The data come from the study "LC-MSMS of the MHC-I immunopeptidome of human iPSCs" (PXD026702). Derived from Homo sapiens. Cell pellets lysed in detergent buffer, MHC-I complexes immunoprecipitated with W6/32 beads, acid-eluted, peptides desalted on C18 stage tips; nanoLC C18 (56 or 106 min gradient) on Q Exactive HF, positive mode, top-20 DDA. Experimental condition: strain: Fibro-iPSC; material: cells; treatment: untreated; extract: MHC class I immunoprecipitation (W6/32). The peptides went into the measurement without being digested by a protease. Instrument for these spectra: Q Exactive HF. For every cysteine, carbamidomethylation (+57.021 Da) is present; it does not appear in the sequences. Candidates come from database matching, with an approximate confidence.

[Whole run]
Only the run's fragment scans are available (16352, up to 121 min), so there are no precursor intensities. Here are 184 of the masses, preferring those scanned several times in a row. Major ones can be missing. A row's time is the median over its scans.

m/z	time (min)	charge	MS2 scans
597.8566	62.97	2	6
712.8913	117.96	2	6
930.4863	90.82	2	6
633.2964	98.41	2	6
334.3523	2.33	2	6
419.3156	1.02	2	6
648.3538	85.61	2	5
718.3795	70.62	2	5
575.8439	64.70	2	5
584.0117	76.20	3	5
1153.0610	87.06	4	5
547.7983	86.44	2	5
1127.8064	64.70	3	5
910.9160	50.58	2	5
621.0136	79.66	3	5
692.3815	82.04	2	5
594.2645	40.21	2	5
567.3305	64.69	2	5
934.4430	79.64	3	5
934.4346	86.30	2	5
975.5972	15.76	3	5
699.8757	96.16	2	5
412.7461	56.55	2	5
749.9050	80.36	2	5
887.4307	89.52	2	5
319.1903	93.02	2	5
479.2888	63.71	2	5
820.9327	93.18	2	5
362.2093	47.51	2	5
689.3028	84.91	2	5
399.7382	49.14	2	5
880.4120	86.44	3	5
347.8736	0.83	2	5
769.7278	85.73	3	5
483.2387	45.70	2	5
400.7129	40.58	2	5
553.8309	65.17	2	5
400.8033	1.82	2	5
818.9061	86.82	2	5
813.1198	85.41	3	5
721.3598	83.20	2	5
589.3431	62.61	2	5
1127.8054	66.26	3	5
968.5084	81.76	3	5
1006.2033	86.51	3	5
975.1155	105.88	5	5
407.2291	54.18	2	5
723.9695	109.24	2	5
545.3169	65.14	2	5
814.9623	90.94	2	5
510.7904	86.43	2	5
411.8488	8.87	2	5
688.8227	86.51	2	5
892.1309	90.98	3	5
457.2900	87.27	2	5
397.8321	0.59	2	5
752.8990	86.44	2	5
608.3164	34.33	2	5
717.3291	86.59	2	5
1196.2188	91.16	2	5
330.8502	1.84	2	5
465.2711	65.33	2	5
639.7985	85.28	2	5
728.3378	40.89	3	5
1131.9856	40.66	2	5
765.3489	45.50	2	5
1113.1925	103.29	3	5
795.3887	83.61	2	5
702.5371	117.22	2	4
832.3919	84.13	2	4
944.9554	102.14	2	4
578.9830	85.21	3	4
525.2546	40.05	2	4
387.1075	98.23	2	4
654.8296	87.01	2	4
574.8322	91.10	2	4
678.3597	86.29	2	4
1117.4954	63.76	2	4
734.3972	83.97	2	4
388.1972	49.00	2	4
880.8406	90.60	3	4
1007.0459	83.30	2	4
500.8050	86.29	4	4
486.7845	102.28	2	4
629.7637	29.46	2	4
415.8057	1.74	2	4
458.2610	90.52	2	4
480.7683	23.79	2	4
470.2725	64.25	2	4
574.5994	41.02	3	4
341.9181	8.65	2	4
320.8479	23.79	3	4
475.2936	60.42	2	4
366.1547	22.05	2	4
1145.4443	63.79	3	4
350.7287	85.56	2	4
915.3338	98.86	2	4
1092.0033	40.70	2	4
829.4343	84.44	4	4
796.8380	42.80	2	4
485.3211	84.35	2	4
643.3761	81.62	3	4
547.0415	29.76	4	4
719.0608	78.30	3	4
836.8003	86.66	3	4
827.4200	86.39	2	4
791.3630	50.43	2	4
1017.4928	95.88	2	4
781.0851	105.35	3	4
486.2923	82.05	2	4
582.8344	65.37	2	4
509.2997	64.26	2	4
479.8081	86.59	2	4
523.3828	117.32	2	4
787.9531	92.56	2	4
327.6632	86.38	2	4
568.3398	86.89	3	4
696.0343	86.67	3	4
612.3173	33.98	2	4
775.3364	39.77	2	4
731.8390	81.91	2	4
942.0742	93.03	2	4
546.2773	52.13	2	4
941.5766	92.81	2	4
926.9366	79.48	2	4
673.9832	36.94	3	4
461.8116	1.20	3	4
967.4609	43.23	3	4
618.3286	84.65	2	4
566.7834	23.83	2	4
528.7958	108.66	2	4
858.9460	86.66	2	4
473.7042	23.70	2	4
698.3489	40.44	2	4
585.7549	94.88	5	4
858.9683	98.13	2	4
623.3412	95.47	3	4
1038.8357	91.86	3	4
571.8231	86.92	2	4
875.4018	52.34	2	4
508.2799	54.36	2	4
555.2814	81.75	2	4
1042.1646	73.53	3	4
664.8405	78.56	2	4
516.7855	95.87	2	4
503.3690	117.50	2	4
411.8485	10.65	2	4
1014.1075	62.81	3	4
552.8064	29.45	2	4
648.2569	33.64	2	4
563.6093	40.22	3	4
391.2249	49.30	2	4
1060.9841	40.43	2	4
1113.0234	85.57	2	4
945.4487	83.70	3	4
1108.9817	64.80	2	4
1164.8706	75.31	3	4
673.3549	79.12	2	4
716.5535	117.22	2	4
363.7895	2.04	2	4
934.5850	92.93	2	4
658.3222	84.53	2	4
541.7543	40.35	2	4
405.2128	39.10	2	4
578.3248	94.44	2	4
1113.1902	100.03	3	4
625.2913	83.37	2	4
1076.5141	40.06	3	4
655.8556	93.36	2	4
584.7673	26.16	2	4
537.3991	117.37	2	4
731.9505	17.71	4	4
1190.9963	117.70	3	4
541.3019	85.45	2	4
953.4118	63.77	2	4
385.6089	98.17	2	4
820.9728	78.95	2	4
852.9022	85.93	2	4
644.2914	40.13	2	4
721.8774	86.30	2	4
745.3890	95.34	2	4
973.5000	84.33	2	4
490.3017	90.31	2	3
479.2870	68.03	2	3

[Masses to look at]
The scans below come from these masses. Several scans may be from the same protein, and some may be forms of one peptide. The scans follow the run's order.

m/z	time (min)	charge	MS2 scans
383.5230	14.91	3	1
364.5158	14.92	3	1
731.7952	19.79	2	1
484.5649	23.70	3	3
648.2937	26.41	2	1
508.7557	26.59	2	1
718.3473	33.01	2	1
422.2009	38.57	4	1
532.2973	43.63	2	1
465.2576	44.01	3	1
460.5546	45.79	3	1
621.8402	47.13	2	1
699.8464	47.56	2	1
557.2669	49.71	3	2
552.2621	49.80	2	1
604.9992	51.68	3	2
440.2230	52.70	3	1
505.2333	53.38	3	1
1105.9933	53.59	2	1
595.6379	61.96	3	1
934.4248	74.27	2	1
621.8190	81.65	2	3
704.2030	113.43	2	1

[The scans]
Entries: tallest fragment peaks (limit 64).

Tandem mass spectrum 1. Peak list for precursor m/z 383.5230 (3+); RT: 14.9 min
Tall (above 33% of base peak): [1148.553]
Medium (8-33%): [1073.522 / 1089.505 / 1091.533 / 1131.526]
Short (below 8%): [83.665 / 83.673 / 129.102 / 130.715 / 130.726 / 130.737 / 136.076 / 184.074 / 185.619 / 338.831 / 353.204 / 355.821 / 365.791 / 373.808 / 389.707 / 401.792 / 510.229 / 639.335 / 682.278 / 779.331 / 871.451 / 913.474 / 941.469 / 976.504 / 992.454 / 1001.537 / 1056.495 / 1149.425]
Leading candidate: RGRPGDRYDG
Confidence: 0.99
Also possible: none found
From: Heterogeneous nuclear ribonucleoprotein K (HNRNPK, P61978)
Fragment assignments:
136.076,Y immonium
185.619,b3++
353.204,b3-NH3
389.707,b7-NH3++
510.229,y4
639.335,b6
682.278,y6
779.331,y7
941.469,b8-NH3
992.454,y9
1056.495,b9-NH3
1073.522,b9
1148.553,precursor

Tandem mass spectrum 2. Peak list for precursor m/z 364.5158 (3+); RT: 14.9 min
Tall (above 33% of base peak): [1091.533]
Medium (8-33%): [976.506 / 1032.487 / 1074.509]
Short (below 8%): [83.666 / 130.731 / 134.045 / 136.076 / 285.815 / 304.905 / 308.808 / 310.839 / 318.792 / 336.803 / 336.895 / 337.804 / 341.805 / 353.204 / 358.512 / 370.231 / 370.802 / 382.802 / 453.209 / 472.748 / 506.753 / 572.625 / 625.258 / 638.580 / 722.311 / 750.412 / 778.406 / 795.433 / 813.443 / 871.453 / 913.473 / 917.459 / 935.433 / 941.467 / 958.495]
Relative to scan 1, this peptide measures about 57.02 Da lighter. Shifted by that mass: scan 1's y4 to 453.209 (y3 here), y6 to 625.258 (y5 here), y7 to 722.311 (y6 here), y9 to 935.433 (y8 here).
Leading candidate: RGRPGDRYD
Confidence: 0.99
Also possible: none found
From: Heterogeneous nuclear ribonucleoprotein K (HNRNPK, P61978)
Fragment assignments:
134.045,y1
136.076,Y immonium
353.204,b3-NH3
358.512,precursor-H2O+++
370.231,b3
453.209,y3
625.258,y5
722.311,y6
778.406,b7-NH3
795.433,b7
935.433,y8
941.467,b8-NH3
958.495,b8
1091.533,precursor

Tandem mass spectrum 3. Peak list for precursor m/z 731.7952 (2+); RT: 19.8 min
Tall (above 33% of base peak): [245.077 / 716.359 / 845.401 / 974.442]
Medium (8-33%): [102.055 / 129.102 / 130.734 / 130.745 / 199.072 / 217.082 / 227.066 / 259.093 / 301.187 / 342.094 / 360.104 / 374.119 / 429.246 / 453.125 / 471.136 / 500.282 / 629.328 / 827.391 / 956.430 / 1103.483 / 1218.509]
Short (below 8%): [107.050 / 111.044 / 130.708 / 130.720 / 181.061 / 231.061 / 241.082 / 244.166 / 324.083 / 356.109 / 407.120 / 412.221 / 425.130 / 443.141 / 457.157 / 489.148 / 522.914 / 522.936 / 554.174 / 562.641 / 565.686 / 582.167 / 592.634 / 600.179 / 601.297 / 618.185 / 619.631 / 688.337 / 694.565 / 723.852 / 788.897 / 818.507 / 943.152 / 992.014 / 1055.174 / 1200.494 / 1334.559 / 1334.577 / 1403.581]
Leading candidate: EDDEEESEAQGPK
Confidence: 0.99
Also possible: none found
From: Tubulin beta-3 chain (TUBB3, Q13509)
Fragment assignments:
102.055,a1
129.102,y1-H2O
217.082,a2
227.066,b2-H2O
231.061,internal-DD
241.082,internal-EE-H2O
244.166,y2
245.077,b2
259.093,internal-EE
301.187,y3
342.094,b3-H2O
356.109,internal-DEE-H2O
360.104,b3
374.119,internal-DEE
412.221,y4-NH3
429.246,y4
471.136,b4-H2O
489.148,b4
500.282,y5
600.179,b5-H2O
618.185,b5
629.328,y6
716.359,y7
827.391,y8-H2O
845.401,y8
956.430,y9-H2O
974.442,y9
1103.483,y10
1200.494,y11-H2O
1218.509,y11

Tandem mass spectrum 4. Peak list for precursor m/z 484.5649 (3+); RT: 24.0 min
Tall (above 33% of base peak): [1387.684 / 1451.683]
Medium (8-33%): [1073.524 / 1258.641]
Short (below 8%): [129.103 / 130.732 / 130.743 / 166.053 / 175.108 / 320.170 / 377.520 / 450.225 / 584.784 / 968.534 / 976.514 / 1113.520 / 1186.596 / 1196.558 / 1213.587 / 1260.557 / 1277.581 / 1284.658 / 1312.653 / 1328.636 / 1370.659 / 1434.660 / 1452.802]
Leading candidate: RGRPGDRYDGM[Oxidation]VG
Confidence: 0.90
Also possible: none found
From: Heterogeneous nuclear ribonucleoprotein K (HNRNPK, P61978)
Fragment assignments:
175.108,y2
320.170,b6++
1073.524,b9
1113.520,b10-NH3
1213.587,b11-CH4SO
1260.557,b11-NH3
1277.581,b11
1312.653,b12-CH4SO
1451.683,precursor

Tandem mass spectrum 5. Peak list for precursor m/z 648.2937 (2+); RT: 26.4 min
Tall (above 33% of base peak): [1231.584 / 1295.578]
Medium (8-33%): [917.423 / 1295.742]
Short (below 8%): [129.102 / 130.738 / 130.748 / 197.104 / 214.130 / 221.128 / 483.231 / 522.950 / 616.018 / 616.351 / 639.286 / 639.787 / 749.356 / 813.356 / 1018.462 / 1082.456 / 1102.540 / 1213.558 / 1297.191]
Leading candidate: GRPGDRYDGM[Oxidation]VG
Confidence: 0.90
Also possible: none found
From: Heterogeneous nuclear ribonucleoprotein K (HNRNPK, P61978)
Fragment assignments:
197.104,b2-NH3
214.130,b2
483.231,b5
639.286,precursor-H2O++
639.787,precursor-NH3++
749.356,y7-CH4SO
813.356,y7
917.423,b8
1018.462,y10-CH4SO
1082.456,y10
1295.578,precursor

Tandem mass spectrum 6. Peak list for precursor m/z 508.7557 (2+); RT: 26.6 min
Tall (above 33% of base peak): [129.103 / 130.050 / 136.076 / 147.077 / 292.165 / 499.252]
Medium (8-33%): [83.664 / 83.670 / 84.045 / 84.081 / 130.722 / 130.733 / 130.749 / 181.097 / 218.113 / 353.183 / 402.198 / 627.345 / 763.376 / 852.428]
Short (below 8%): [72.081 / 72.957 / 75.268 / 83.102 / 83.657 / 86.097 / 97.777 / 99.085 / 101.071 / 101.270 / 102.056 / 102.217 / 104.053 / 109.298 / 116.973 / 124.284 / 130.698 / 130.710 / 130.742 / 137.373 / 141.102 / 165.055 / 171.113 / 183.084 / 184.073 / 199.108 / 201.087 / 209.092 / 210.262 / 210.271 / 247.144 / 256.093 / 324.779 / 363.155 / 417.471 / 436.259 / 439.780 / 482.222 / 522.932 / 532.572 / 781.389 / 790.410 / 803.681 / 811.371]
Leading candidate: EPYKPPSAQ
Confidence: 0.99
Also possible: none found
From: ATPase GET3 (GET3, O43681)
Fragment assignments:
84.045,E-H2O immonium
84.081,K-NH3 immonium
101.071,Q immonium
102.056,a1
130.050,y1-NH3
136.076,Y immonium
147.077,y1
199.108,a2
201.087,y2-NH3
209.092,b2-H2O
218.113,y2
292.165,internal-YK
353.183,internal-PPSA
402.198,y4
482.222,y5-NH3
499.252,y5
627.345,y6
781.389,b7-H2O
790.410,y7
852.428,b8-H2O

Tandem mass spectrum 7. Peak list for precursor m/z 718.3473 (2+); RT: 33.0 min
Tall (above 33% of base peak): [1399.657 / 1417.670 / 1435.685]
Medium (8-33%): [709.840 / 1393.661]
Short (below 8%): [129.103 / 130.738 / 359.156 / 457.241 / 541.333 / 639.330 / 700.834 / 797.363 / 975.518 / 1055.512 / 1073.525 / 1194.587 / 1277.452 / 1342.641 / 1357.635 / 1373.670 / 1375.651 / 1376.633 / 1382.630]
Against scan 1, the neutral mass is about 287.13 Da heavier. Shared peaks include scan 1's b6 and b9. Shifted by that mass: that scan's y4 to 797.363 (y7 here).
Leading candidate: RGRPGDRYDGMVG
Confidence: 0.60
Also possible: none found
From: Heterogeneous nuclear ribonucleoprotein K (HNRNPK, P61978), if the peptide is right
Fragment assignments:
639.330,b6
709.840,precursor-NH3++
797.363,y7
1055.512,b9-H2O
1073.525,b9
1342.641,b12-H2O
1435.685,precursor

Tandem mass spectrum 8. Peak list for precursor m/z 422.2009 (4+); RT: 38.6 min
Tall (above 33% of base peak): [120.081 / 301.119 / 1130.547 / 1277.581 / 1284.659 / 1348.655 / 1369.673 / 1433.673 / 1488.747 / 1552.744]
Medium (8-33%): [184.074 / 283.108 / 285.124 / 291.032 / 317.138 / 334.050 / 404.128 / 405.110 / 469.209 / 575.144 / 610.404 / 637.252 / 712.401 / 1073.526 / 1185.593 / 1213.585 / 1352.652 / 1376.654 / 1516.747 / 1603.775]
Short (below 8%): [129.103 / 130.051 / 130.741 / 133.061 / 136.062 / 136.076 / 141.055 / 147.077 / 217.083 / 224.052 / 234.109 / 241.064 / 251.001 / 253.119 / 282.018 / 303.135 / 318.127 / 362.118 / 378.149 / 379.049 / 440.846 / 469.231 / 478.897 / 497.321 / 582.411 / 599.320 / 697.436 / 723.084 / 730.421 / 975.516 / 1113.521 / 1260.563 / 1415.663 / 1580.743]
Leading candidate: RGRPGDRYDGM[Oxidation]VGFS
Confidence: 0.90
Also possible: none found
From: Heterogeneous nuclear ribonucleoprotein K (HNRNPK, P61978)
Fragment assignments:
120.081,F immonium
136.076,Y immonium
253.119,y2
1073.526,b9
1113.521,b10-NH3
1130.547,b10
1213.585,b11-CH4SO
1260.563,b11-NH3
1277.581,b11
1348.655,a12
1369.673,b13-CH4SO
1376.654,b12
1415.663,b13-H2O
1433.673,b13
1516.747,b14-CH4SO
1552.744,a14
1580.743,b14

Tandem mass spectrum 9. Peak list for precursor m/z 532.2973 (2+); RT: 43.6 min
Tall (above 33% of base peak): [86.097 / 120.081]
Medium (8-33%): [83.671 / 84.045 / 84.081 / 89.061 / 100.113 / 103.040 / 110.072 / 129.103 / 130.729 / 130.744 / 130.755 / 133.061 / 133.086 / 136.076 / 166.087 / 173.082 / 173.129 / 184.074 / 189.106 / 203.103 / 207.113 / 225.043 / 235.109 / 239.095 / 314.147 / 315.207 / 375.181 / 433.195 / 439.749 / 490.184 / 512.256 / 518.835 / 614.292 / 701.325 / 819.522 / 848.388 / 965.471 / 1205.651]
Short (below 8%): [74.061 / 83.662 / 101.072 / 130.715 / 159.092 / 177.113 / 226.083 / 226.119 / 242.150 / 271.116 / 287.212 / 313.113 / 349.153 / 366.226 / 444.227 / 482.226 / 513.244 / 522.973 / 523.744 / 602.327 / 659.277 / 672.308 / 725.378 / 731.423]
Leading candidate: not identified

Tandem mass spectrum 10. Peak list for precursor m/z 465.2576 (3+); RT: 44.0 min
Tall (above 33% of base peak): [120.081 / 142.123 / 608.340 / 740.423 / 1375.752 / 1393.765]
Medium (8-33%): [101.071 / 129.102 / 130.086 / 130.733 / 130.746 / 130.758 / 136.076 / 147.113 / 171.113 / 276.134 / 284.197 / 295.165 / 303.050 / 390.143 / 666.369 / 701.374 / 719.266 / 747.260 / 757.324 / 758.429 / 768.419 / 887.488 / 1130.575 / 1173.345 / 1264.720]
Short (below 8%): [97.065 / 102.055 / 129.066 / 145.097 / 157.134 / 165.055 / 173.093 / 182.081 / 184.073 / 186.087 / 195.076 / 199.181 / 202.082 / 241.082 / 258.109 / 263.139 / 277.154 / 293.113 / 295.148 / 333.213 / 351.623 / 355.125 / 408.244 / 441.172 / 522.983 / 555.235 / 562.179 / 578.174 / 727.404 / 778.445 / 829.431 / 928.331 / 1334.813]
Leading candidate: EMRKAGIFQSVK
Confidence: 0.90
Also possible: none found
From: Cytochrome c oxidase subunit 6C (COX6C, P09669)
Fragment assignments:
101.071,Q immonium
102.055,a1
120.081,F immonium
129.102,y1-H2O
130.086,y1-NH3
147.113,y1
333.213,y3
608.340,y5
768.419,b7-H2O
778.445,y7
1130.575,b10-H2O
1264.720,y11
1393.765,precursor

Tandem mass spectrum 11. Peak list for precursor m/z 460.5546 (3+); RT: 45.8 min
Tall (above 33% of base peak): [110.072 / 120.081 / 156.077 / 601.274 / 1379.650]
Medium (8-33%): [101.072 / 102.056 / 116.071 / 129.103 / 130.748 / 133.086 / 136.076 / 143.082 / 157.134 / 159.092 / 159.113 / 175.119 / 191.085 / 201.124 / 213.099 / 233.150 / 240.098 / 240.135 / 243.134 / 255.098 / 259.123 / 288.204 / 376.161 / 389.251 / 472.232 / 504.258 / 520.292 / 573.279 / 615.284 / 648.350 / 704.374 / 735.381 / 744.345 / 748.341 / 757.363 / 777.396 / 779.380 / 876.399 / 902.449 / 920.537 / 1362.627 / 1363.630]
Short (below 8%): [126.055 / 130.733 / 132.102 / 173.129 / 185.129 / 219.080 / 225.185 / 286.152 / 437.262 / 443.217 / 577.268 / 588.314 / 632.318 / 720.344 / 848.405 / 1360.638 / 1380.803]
Leading candidate: REWEFQKYGH
Confidence: 0.99
Also possible: none found
From: E3 ubiquitin-protein ligase RBX1 (RBX1, P62877)
Fragment assignments:
101.072,Q immonium
102.056,E immonium
110.072,H immonium
120.081,F immonium
136.076,Y immonium
156.077,y1
159.092,W immonium
213.099,y2
286.152,b2
376.161,y3
472.232,b3
504.258,y4
573.279,a4
601.274,b4
615.284,y5-NH3
632.318,y5
720.344,a5
748.341,b5
779.380,y6
848.405,a6
876.399,b6
1379.650,precursor

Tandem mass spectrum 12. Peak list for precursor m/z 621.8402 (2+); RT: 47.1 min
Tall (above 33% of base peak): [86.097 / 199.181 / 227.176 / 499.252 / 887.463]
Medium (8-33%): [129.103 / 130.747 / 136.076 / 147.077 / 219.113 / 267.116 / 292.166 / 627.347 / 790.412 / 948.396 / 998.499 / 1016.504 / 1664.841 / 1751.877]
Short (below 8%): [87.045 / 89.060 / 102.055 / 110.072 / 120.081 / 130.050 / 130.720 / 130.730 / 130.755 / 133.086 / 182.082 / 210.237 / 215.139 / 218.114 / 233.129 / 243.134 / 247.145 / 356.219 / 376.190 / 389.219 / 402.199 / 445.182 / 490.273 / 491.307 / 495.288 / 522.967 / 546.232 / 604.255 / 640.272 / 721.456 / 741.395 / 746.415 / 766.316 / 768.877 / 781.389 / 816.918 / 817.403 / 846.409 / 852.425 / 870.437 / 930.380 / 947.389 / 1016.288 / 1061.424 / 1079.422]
Relative to scan 6, this peptide measures about 226.17 Da heavier. Recurring here: that scan's y1, y2, y4, y5, y6 and y7.
Leading candidate: LLEPYKPPSAQ
Confidence: 0.99
Also possible: none found
From: ATPase GET3 (GET3, O43681)
Fragment assignments:
86.097,L/I immonium
102.055,E immonium
130.050,y1-NH3
136.076,Y immonium
147.077,y1
199.181,a2
215.139,internal-LE-CO
218.114,y2
227.176,b2
243.134,internal-LE
292.166,internal-YK
356.219,b3
389.219,internal-PYK
402.199,y4
499.252,y5
627.347,y6
790.412,y7
870.437,y8-NH3
887.463,y8
998.499,y9-H2O
1016.504,y9

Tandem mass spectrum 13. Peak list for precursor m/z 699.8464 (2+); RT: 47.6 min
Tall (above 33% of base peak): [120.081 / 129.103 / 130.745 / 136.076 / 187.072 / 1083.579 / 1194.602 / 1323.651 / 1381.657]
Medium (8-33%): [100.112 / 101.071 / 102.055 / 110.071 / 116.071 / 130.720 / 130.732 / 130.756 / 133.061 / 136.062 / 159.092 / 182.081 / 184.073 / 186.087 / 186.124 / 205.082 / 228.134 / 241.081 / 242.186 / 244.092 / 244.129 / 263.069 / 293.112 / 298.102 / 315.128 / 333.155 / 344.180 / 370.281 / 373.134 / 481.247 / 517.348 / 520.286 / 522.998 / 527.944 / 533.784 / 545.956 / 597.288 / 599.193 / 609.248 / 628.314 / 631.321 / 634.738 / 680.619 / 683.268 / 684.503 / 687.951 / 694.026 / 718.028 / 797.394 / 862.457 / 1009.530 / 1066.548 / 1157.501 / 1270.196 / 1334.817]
Leading candidate: LKKFTEDFGQEG
Confidence: 0.99
Also possible: none found
From: Vacuolar protein sorting-associated protein 4B (VPS4B, O75351)
Fragment assignments:
101.071,Q immonium
102.055,E immonium
120.081,F immonium
187.072,y2-H2O
205.082,y2
242.186,b2
315.128,y3-H2O
333.155,internal-FGQ
370.281,b3
373.134,y4-NH3
517.348,b4
533.784,b9++
862.457,b7
1009.530,b8
1066.548,b9
1157.501,y10
1194.602,b10
1323.651,b11

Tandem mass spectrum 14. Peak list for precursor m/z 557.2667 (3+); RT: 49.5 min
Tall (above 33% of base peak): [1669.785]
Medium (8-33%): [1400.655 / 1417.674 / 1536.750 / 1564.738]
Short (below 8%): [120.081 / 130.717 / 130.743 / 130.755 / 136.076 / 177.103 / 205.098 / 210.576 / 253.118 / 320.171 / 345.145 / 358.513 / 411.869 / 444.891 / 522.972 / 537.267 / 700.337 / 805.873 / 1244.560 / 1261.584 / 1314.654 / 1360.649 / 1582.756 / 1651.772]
Relative to scan 8, this peptide measures about 16.00 Da lighter. Shared peaks include that scan's y2. Shifted by that mass: scan 8's b11 to 1261.584, b12 to 1360.649, b13 to 1417.674, b14 to 1564.738.
Leading candidate: RGRPGDRYDGMVGFS
Confidence: 0.90
Also possible: none found
From: Heterogeneous nuclear ribonucleoprotein K (HNRNPK, P61978)
Fragment assignments:
120.081,F immonium
136.076,Y immonium
177.103,b3-NH3++
253.118,y2
320.171,b6++
537.267,b9++
700.337,b13-H2O++
1244.560,b11-NH3
1261.584,b11
1360.649,b12
1400.655,b13-NH3
1417.674,b13
1536.750,a14
1564.738,b14
1669.785,precursor

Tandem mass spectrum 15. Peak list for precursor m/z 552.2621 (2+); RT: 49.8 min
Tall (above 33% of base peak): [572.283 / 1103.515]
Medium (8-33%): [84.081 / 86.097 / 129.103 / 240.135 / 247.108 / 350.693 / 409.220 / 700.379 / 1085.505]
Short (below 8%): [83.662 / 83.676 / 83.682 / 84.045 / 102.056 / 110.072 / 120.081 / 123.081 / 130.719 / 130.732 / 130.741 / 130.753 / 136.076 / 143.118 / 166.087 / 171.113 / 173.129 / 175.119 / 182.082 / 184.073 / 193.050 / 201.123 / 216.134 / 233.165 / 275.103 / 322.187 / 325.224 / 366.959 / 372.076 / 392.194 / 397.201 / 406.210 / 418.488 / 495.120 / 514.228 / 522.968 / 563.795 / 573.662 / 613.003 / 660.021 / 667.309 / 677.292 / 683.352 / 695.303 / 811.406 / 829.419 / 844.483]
Leading candidate: [Gln->pyro-Glu]-QYEKYSFR
Confidence: 0.99
Also possible: none found
From: Endoplasmic reticulum protein SC65 (P3H4, Q92791)
Fragment assignments:
84.045,a1
84.081,K-NH3 immonium
102.056,E immonium
120.081,F immonium
136.076,Y immonium
175.119,y1
247.108,a2
275.103,b2
322.187,y2
350.693,y5++
392.194,y3-NH3
406.210,y6-H2O++
409.220,y3
514.228,b4-H2O
572.283,y4
667.309,a5
677.292,b5-H2O
683.352,y5-NH3
695.303,b5
700.379,y5
811.406,y6-H2O
829.419,y6
1103.515,precursor

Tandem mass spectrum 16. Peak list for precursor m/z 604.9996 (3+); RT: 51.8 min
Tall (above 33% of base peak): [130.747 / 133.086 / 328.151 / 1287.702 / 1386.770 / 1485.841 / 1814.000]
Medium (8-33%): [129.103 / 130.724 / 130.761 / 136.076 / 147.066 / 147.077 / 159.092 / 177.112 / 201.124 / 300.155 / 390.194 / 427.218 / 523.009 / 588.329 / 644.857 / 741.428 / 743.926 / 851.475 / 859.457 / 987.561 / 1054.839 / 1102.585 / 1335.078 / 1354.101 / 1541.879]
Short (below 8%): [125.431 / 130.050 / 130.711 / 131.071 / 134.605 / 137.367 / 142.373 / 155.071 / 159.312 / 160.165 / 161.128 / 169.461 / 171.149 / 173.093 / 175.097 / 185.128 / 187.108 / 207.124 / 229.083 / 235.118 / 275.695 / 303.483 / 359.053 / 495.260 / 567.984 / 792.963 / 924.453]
Leading candidate: [Acetyl]-ADVVVGKDKGGEQRLIS
Confidence: 0.90
Also possible: none found
From: Chromatin accessibility complex protein 1 (CHRAC1, Q9NRG0)
Fragment assignments:
201.124,y2-H2O
229.083,b2
300.155,a3
328.151,b3
427.218,b4
792.963,y15++
859.457,y8
987.561,y9
1102.585,y10
1287.702,y12
1386.770,y13
1485.841,y14

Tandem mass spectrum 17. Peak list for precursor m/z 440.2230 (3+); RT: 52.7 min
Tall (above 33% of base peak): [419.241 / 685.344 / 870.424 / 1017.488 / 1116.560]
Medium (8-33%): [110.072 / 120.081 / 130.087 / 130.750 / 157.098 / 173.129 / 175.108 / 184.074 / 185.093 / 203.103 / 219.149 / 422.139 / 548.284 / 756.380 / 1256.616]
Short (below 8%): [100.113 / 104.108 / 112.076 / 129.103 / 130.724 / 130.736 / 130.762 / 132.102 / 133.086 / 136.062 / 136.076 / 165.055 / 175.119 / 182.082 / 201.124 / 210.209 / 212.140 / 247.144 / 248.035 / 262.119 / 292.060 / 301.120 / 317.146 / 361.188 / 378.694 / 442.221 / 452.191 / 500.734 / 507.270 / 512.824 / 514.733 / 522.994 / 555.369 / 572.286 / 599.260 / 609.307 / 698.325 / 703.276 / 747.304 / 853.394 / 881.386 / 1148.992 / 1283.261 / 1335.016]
Leading candidate: TTVFNAHEPFR
Confidence: 0.99
Also possible: none found
From: E3 ubiquitin-protein ligase RNF5 (RNF5, Q99942)
Fragment assignments:
110.072,H immonium
120.081,F immonium
173.129,internal-TV-CO
175.108,a2
175.119,y1
185.093,b2-H2O
201.124,internal-TV
203.103,b2
219.149,internal-VF-CO
247.144,internal-VF
262.119,internal-FN
361.188,internal-VFN
378.694,y6++
419.241,y3
452.191,internal-NAHE
500.734,y8-NH3++
548.284,y4
609.307,y10++
685.344,y5
756.380,y6
853.394,y7-NH3
870.424,y7
1017.488,y8
1116.560,y9

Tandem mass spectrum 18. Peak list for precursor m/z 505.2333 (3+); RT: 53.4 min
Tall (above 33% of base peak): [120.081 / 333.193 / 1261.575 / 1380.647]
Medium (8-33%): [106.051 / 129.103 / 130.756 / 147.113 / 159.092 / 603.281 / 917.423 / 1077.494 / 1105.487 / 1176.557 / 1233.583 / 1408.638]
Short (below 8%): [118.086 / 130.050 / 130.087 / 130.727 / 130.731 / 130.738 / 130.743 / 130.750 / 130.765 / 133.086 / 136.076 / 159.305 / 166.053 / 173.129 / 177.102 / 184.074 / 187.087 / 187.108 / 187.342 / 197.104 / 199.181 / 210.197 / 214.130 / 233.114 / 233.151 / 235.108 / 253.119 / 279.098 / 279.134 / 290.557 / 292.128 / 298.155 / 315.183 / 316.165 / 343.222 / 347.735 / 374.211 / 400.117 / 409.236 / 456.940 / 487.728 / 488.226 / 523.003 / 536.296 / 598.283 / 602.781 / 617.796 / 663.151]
Compared with scan 14, this peptide measures about 156.10 Da lighter. Shared peaks include scan 14's y2. Shifted by that mass: scan 14's b11 to 1105.487 (b10 here), b13 to 1261.575 (b12 here), b14 to 1408.638 (b13 here).
Leading candidate: GRPGDRYDGMVGFS
Confidence: 0.99
Also possible: none found
From: Heterogeneous nuclear ribonucleoprotein K (HNRNPK, P61978)
Fragment assignments:
106.051,y1
120.081,F immonium
136.076,Y immonium
197.104,b2-NH3
214.130,b2
233.114,b5-H2O++
235.108,y2-H2O
253.119,y2
279.098,internal-YD
292.128,y3-H2O
487.728,b9++
602.781,b11++
917.423,b8
1077.494,a10
1105.487,b10
1233.583,a12
1261.575,b12
1380.647,a13
1408.638,b13

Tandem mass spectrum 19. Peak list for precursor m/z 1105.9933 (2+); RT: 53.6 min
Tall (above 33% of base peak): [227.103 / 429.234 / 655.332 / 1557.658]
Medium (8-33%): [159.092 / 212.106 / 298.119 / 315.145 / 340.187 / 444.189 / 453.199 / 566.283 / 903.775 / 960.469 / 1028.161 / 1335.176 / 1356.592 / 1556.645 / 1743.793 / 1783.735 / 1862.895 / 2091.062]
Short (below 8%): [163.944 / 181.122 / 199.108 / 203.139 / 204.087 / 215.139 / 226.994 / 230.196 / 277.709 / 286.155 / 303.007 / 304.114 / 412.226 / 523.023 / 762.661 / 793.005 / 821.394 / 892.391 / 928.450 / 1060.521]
Leading candidate: WQEPDAKGDEAEAEPEPELA
Confidence: 0.90
Also possible: none found
From: Endoplasmic reticulum protein SC65 (P3H4, Q92791)
Fragment assignments:
159.092,W immonium
203.139,y2
298.119,b2-NH3
315.145,b2
340.187,internal-PEL
429.234,y4
444.189,b3
453.199,internal-EPEP
566.283,internal-PEPEL
655.332,y6
1356.592,b12
1556.645,b14
1557.658,b14 M+1

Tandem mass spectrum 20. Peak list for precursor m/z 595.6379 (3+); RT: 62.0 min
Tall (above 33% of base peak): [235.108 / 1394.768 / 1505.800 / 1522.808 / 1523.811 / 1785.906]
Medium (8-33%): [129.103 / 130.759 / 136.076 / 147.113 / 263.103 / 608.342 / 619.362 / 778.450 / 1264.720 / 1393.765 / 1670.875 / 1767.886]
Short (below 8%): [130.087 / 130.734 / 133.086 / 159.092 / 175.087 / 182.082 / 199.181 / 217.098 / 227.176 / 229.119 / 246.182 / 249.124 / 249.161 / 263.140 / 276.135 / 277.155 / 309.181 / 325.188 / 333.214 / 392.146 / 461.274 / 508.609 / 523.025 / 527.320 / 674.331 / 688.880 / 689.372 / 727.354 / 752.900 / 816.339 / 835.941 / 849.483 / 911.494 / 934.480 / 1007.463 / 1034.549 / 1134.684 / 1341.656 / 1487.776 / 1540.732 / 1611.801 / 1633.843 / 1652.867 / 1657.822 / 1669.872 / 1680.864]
Against scan 10, the neutral mass is about 391.14 Da heavier. The peaks in common include scan 10's y1, y3, y5, y7 and y11.
Leading candidate: DFEEMRKAGIFQSVK
Confidence: 0.99
Also possible: none found
From: Cytochrome c oxidase subunit 6C (COX6C, P09669)
Fragment assignments:
129.103,y1-H2O
130.087,y1-NH3
147.113,y1
235.108,a2
246.182,y2
263.103,b2
276.135,internal-FQ
333.214,y3
392.146,b3
461.274,y4
608.342,y5
752.900,y13-H2O++
778.450,y7
849.483,y8
1007.463,b8
1264.720,y11
1393.765,y12
1394.768,y12 M+1
1522.808,y13
1523.811,y13 M+1
1669.872,y14

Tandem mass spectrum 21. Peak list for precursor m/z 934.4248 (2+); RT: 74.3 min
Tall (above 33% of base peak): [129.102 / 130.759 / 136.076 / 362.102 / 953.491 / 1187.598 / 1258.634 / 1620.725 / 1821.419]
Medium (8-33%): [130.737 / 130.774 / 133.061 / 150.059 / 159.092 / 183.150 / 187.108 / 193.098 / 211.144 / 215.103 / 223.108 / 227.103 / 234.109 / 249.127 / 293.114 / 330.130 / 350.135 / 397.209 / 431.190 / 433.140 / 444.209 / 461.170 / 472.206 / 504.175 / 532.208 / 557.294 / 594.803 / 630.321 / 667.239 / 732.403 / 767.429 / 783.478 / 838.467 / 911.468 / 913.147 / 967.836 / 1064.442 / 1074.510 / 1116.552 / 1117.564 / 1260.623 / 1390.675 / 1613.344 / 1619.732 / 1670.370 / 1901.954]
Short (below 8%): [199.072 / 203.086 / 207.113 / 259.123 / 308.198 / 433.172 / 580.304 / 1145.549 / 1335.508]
Leading candidate: LKADEPIADYAAMDDVM
Confidence: 0.99
Also possible: none found
From: Ubiquitin carboxyl-terminal hydrolase 48 (USP48, Q86UV5)
Fragment assignments:
136.076,Y immonium
150.059,y1
249.127,y2
330.130,internal-DDV
350.135,internal-ADY
362.102,internal-MDD
397.209,internal-PIAD
433.140,internal-AMDD
444.209,internal-KADE
461.170,y4-H2O
557.294,b5
767.429,b7
838.467,b8
953.491,b9
1116.552,b10
1117.564,b10 M+1
1187.598,b11
1258.634,b12
1619.732,b15

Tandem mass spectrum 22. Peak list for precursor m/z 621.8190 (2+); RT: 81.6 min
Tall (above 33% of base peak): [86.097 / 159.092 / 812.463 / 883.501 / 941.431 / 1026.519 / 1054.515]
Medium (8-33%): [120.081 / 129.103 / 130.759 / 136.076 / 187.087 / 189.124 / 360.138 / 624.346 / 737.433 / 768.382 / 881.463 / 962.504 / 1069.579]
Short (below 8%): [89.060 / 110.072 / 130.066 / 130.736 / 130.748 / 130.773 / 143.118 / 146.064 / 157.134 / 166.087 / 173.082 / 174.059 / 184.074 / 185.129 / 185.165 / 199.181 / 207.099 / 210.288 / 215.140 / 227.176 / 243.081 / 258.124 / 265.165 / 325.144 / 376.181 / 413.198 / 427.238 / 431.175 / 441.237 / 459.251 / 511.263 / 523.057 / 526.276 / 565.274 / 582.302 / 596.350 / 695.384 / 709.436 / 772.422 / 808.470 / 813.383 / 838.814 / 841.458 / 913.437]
Leading candidate: [Acetyl]-MWAPREQLLG
Confidence: 0.99
Also possible: none found
From: Zinc finger protein 589 (ZNF589, Q86UQ0)
Fragment assignments:
86.097,L/I immonium
146.064,a1
159.092,W immonium
174.059,b1
189.124,y2
199.181,internal-LL-CO
227.176,internal-LL
258.124,internal-WA
360.138,b2
431.175,b3
511.263,internal-PREQ
624.346,internal-PREQL
737.433,internal-PREQLL
812.463,y7
883.501,y8
913.437,a7
941.431,b7
1026.519,a8
1054.515,b8
1069.579,y9

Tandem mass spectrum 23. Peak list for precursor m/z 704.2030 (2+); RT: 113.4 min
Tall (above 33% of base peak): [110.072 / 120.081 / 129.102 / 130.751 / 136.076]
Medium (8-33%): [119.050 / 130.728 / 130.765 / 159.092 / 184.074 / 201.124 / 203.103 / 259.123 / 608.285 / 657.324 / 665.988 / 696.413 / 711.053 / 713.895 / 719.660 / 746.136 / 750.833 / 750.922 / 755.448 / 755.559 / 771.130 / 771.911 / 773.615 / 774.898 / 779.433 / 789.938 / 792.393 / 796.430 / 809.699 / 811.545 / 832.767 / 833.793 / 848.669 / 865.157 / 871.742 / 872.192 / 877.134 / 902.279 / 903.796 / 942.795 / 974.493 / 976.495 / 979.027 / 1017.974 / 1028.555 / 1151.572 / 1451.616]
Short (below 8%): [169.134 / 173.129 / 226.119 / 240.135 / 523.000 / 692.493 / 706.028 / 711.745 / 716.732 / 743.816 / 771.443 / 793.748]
Leading candidate: unidentified

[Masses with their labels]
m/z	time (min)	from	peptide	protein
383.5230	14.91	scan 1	RGRPGDRYDG	HNRNPK
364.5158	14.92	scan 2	RGRPGDRYD	HNRNPK
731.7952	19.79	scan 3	EDDEEESEAQGPK	TUBB3
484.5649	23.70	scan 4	RGRPGDRYDGM[Oxidation]VG	HNRNPK
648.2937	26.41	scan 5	GRPGDRYDGM[Oxidation]VG	HNRNPK
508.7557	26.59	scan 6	EPYKPPSAQ	GET3
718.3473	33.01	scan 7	RGRPGDRYDGMVG (uncertain)	HNRNPK, if the peptide is right
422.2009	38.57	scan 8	RGRPGDRYDGM[Oxidation]VGFS	HNRNPK
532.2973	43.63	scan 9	unknown	-
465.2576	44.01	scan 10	EMRKAGIFQSVK	COX6C
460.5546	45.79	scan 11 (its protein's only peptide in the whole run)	REWEFQKYGH	RBX1 (rests on one peptide)
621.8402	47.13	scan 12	LLEPYKPPSAQ	GET3
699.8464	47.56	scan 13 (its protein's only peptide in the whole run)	LKKFTEDFGQEG	VPS4B (rests on one peptide)
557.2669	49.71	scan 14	RGRPGDRYDGMVGFS	HNRNPK
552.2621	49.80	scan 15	[Gln->pyro-Glu]-QYEKYSFR	P3H4
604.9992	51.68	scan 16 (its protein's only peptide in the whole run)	[Acetyl]-ADVVVGKDKGGEQRLIS	CHRAC1 (rests on one peptide)
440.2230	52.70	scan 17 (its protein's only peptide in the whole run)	TTVFNAHEPFR	RNF5 (rests on one peptide)
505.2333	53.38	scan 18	GRPGDRYDGMVGFS	HNRNPK
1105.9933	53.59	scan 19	WQEPDAKGDEAEAEPEPELA	P3H4
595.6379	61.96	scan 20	DFEEMRKAGIFQSVK	COX6C
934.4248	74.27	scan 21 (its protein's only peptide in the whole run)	LKADEPIADYAAMDDVM	USP48 (rests on one peptide)
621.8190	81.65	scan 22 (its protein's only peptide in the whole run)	[Acetyl]-MWAPREQLLG	ZNF589 (rests on one peptide)
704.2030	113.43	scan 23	unknown	-

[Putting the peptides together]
- Scans 1, 2, 4, 5, 8, 14 and 18: 6 peptides of Heterogeneous nuclear ribonucleoprotein K (HNRNPK, P61978). These scans cover residues 326-340 of its 463 residues. Scan 7 may belong here too.
- Scans 6 and 12: 2 peptides of ATPase GET3 (GET3, O43681). These scans cover residues 338-348 of its 348 residues.
- Scans 10 and 20: 2 peptides of Cytochrome c oxidase subunit 6C (COX6C, P09669). These scans cover residues 61-75 of its 75 residues.
- Scans 15 and 19: 2 peptides of Endoplasmic reticulum protein SC65 (P3H4, Q92791). These scans cover residues 19-26 and 418-437 of its 437 residues.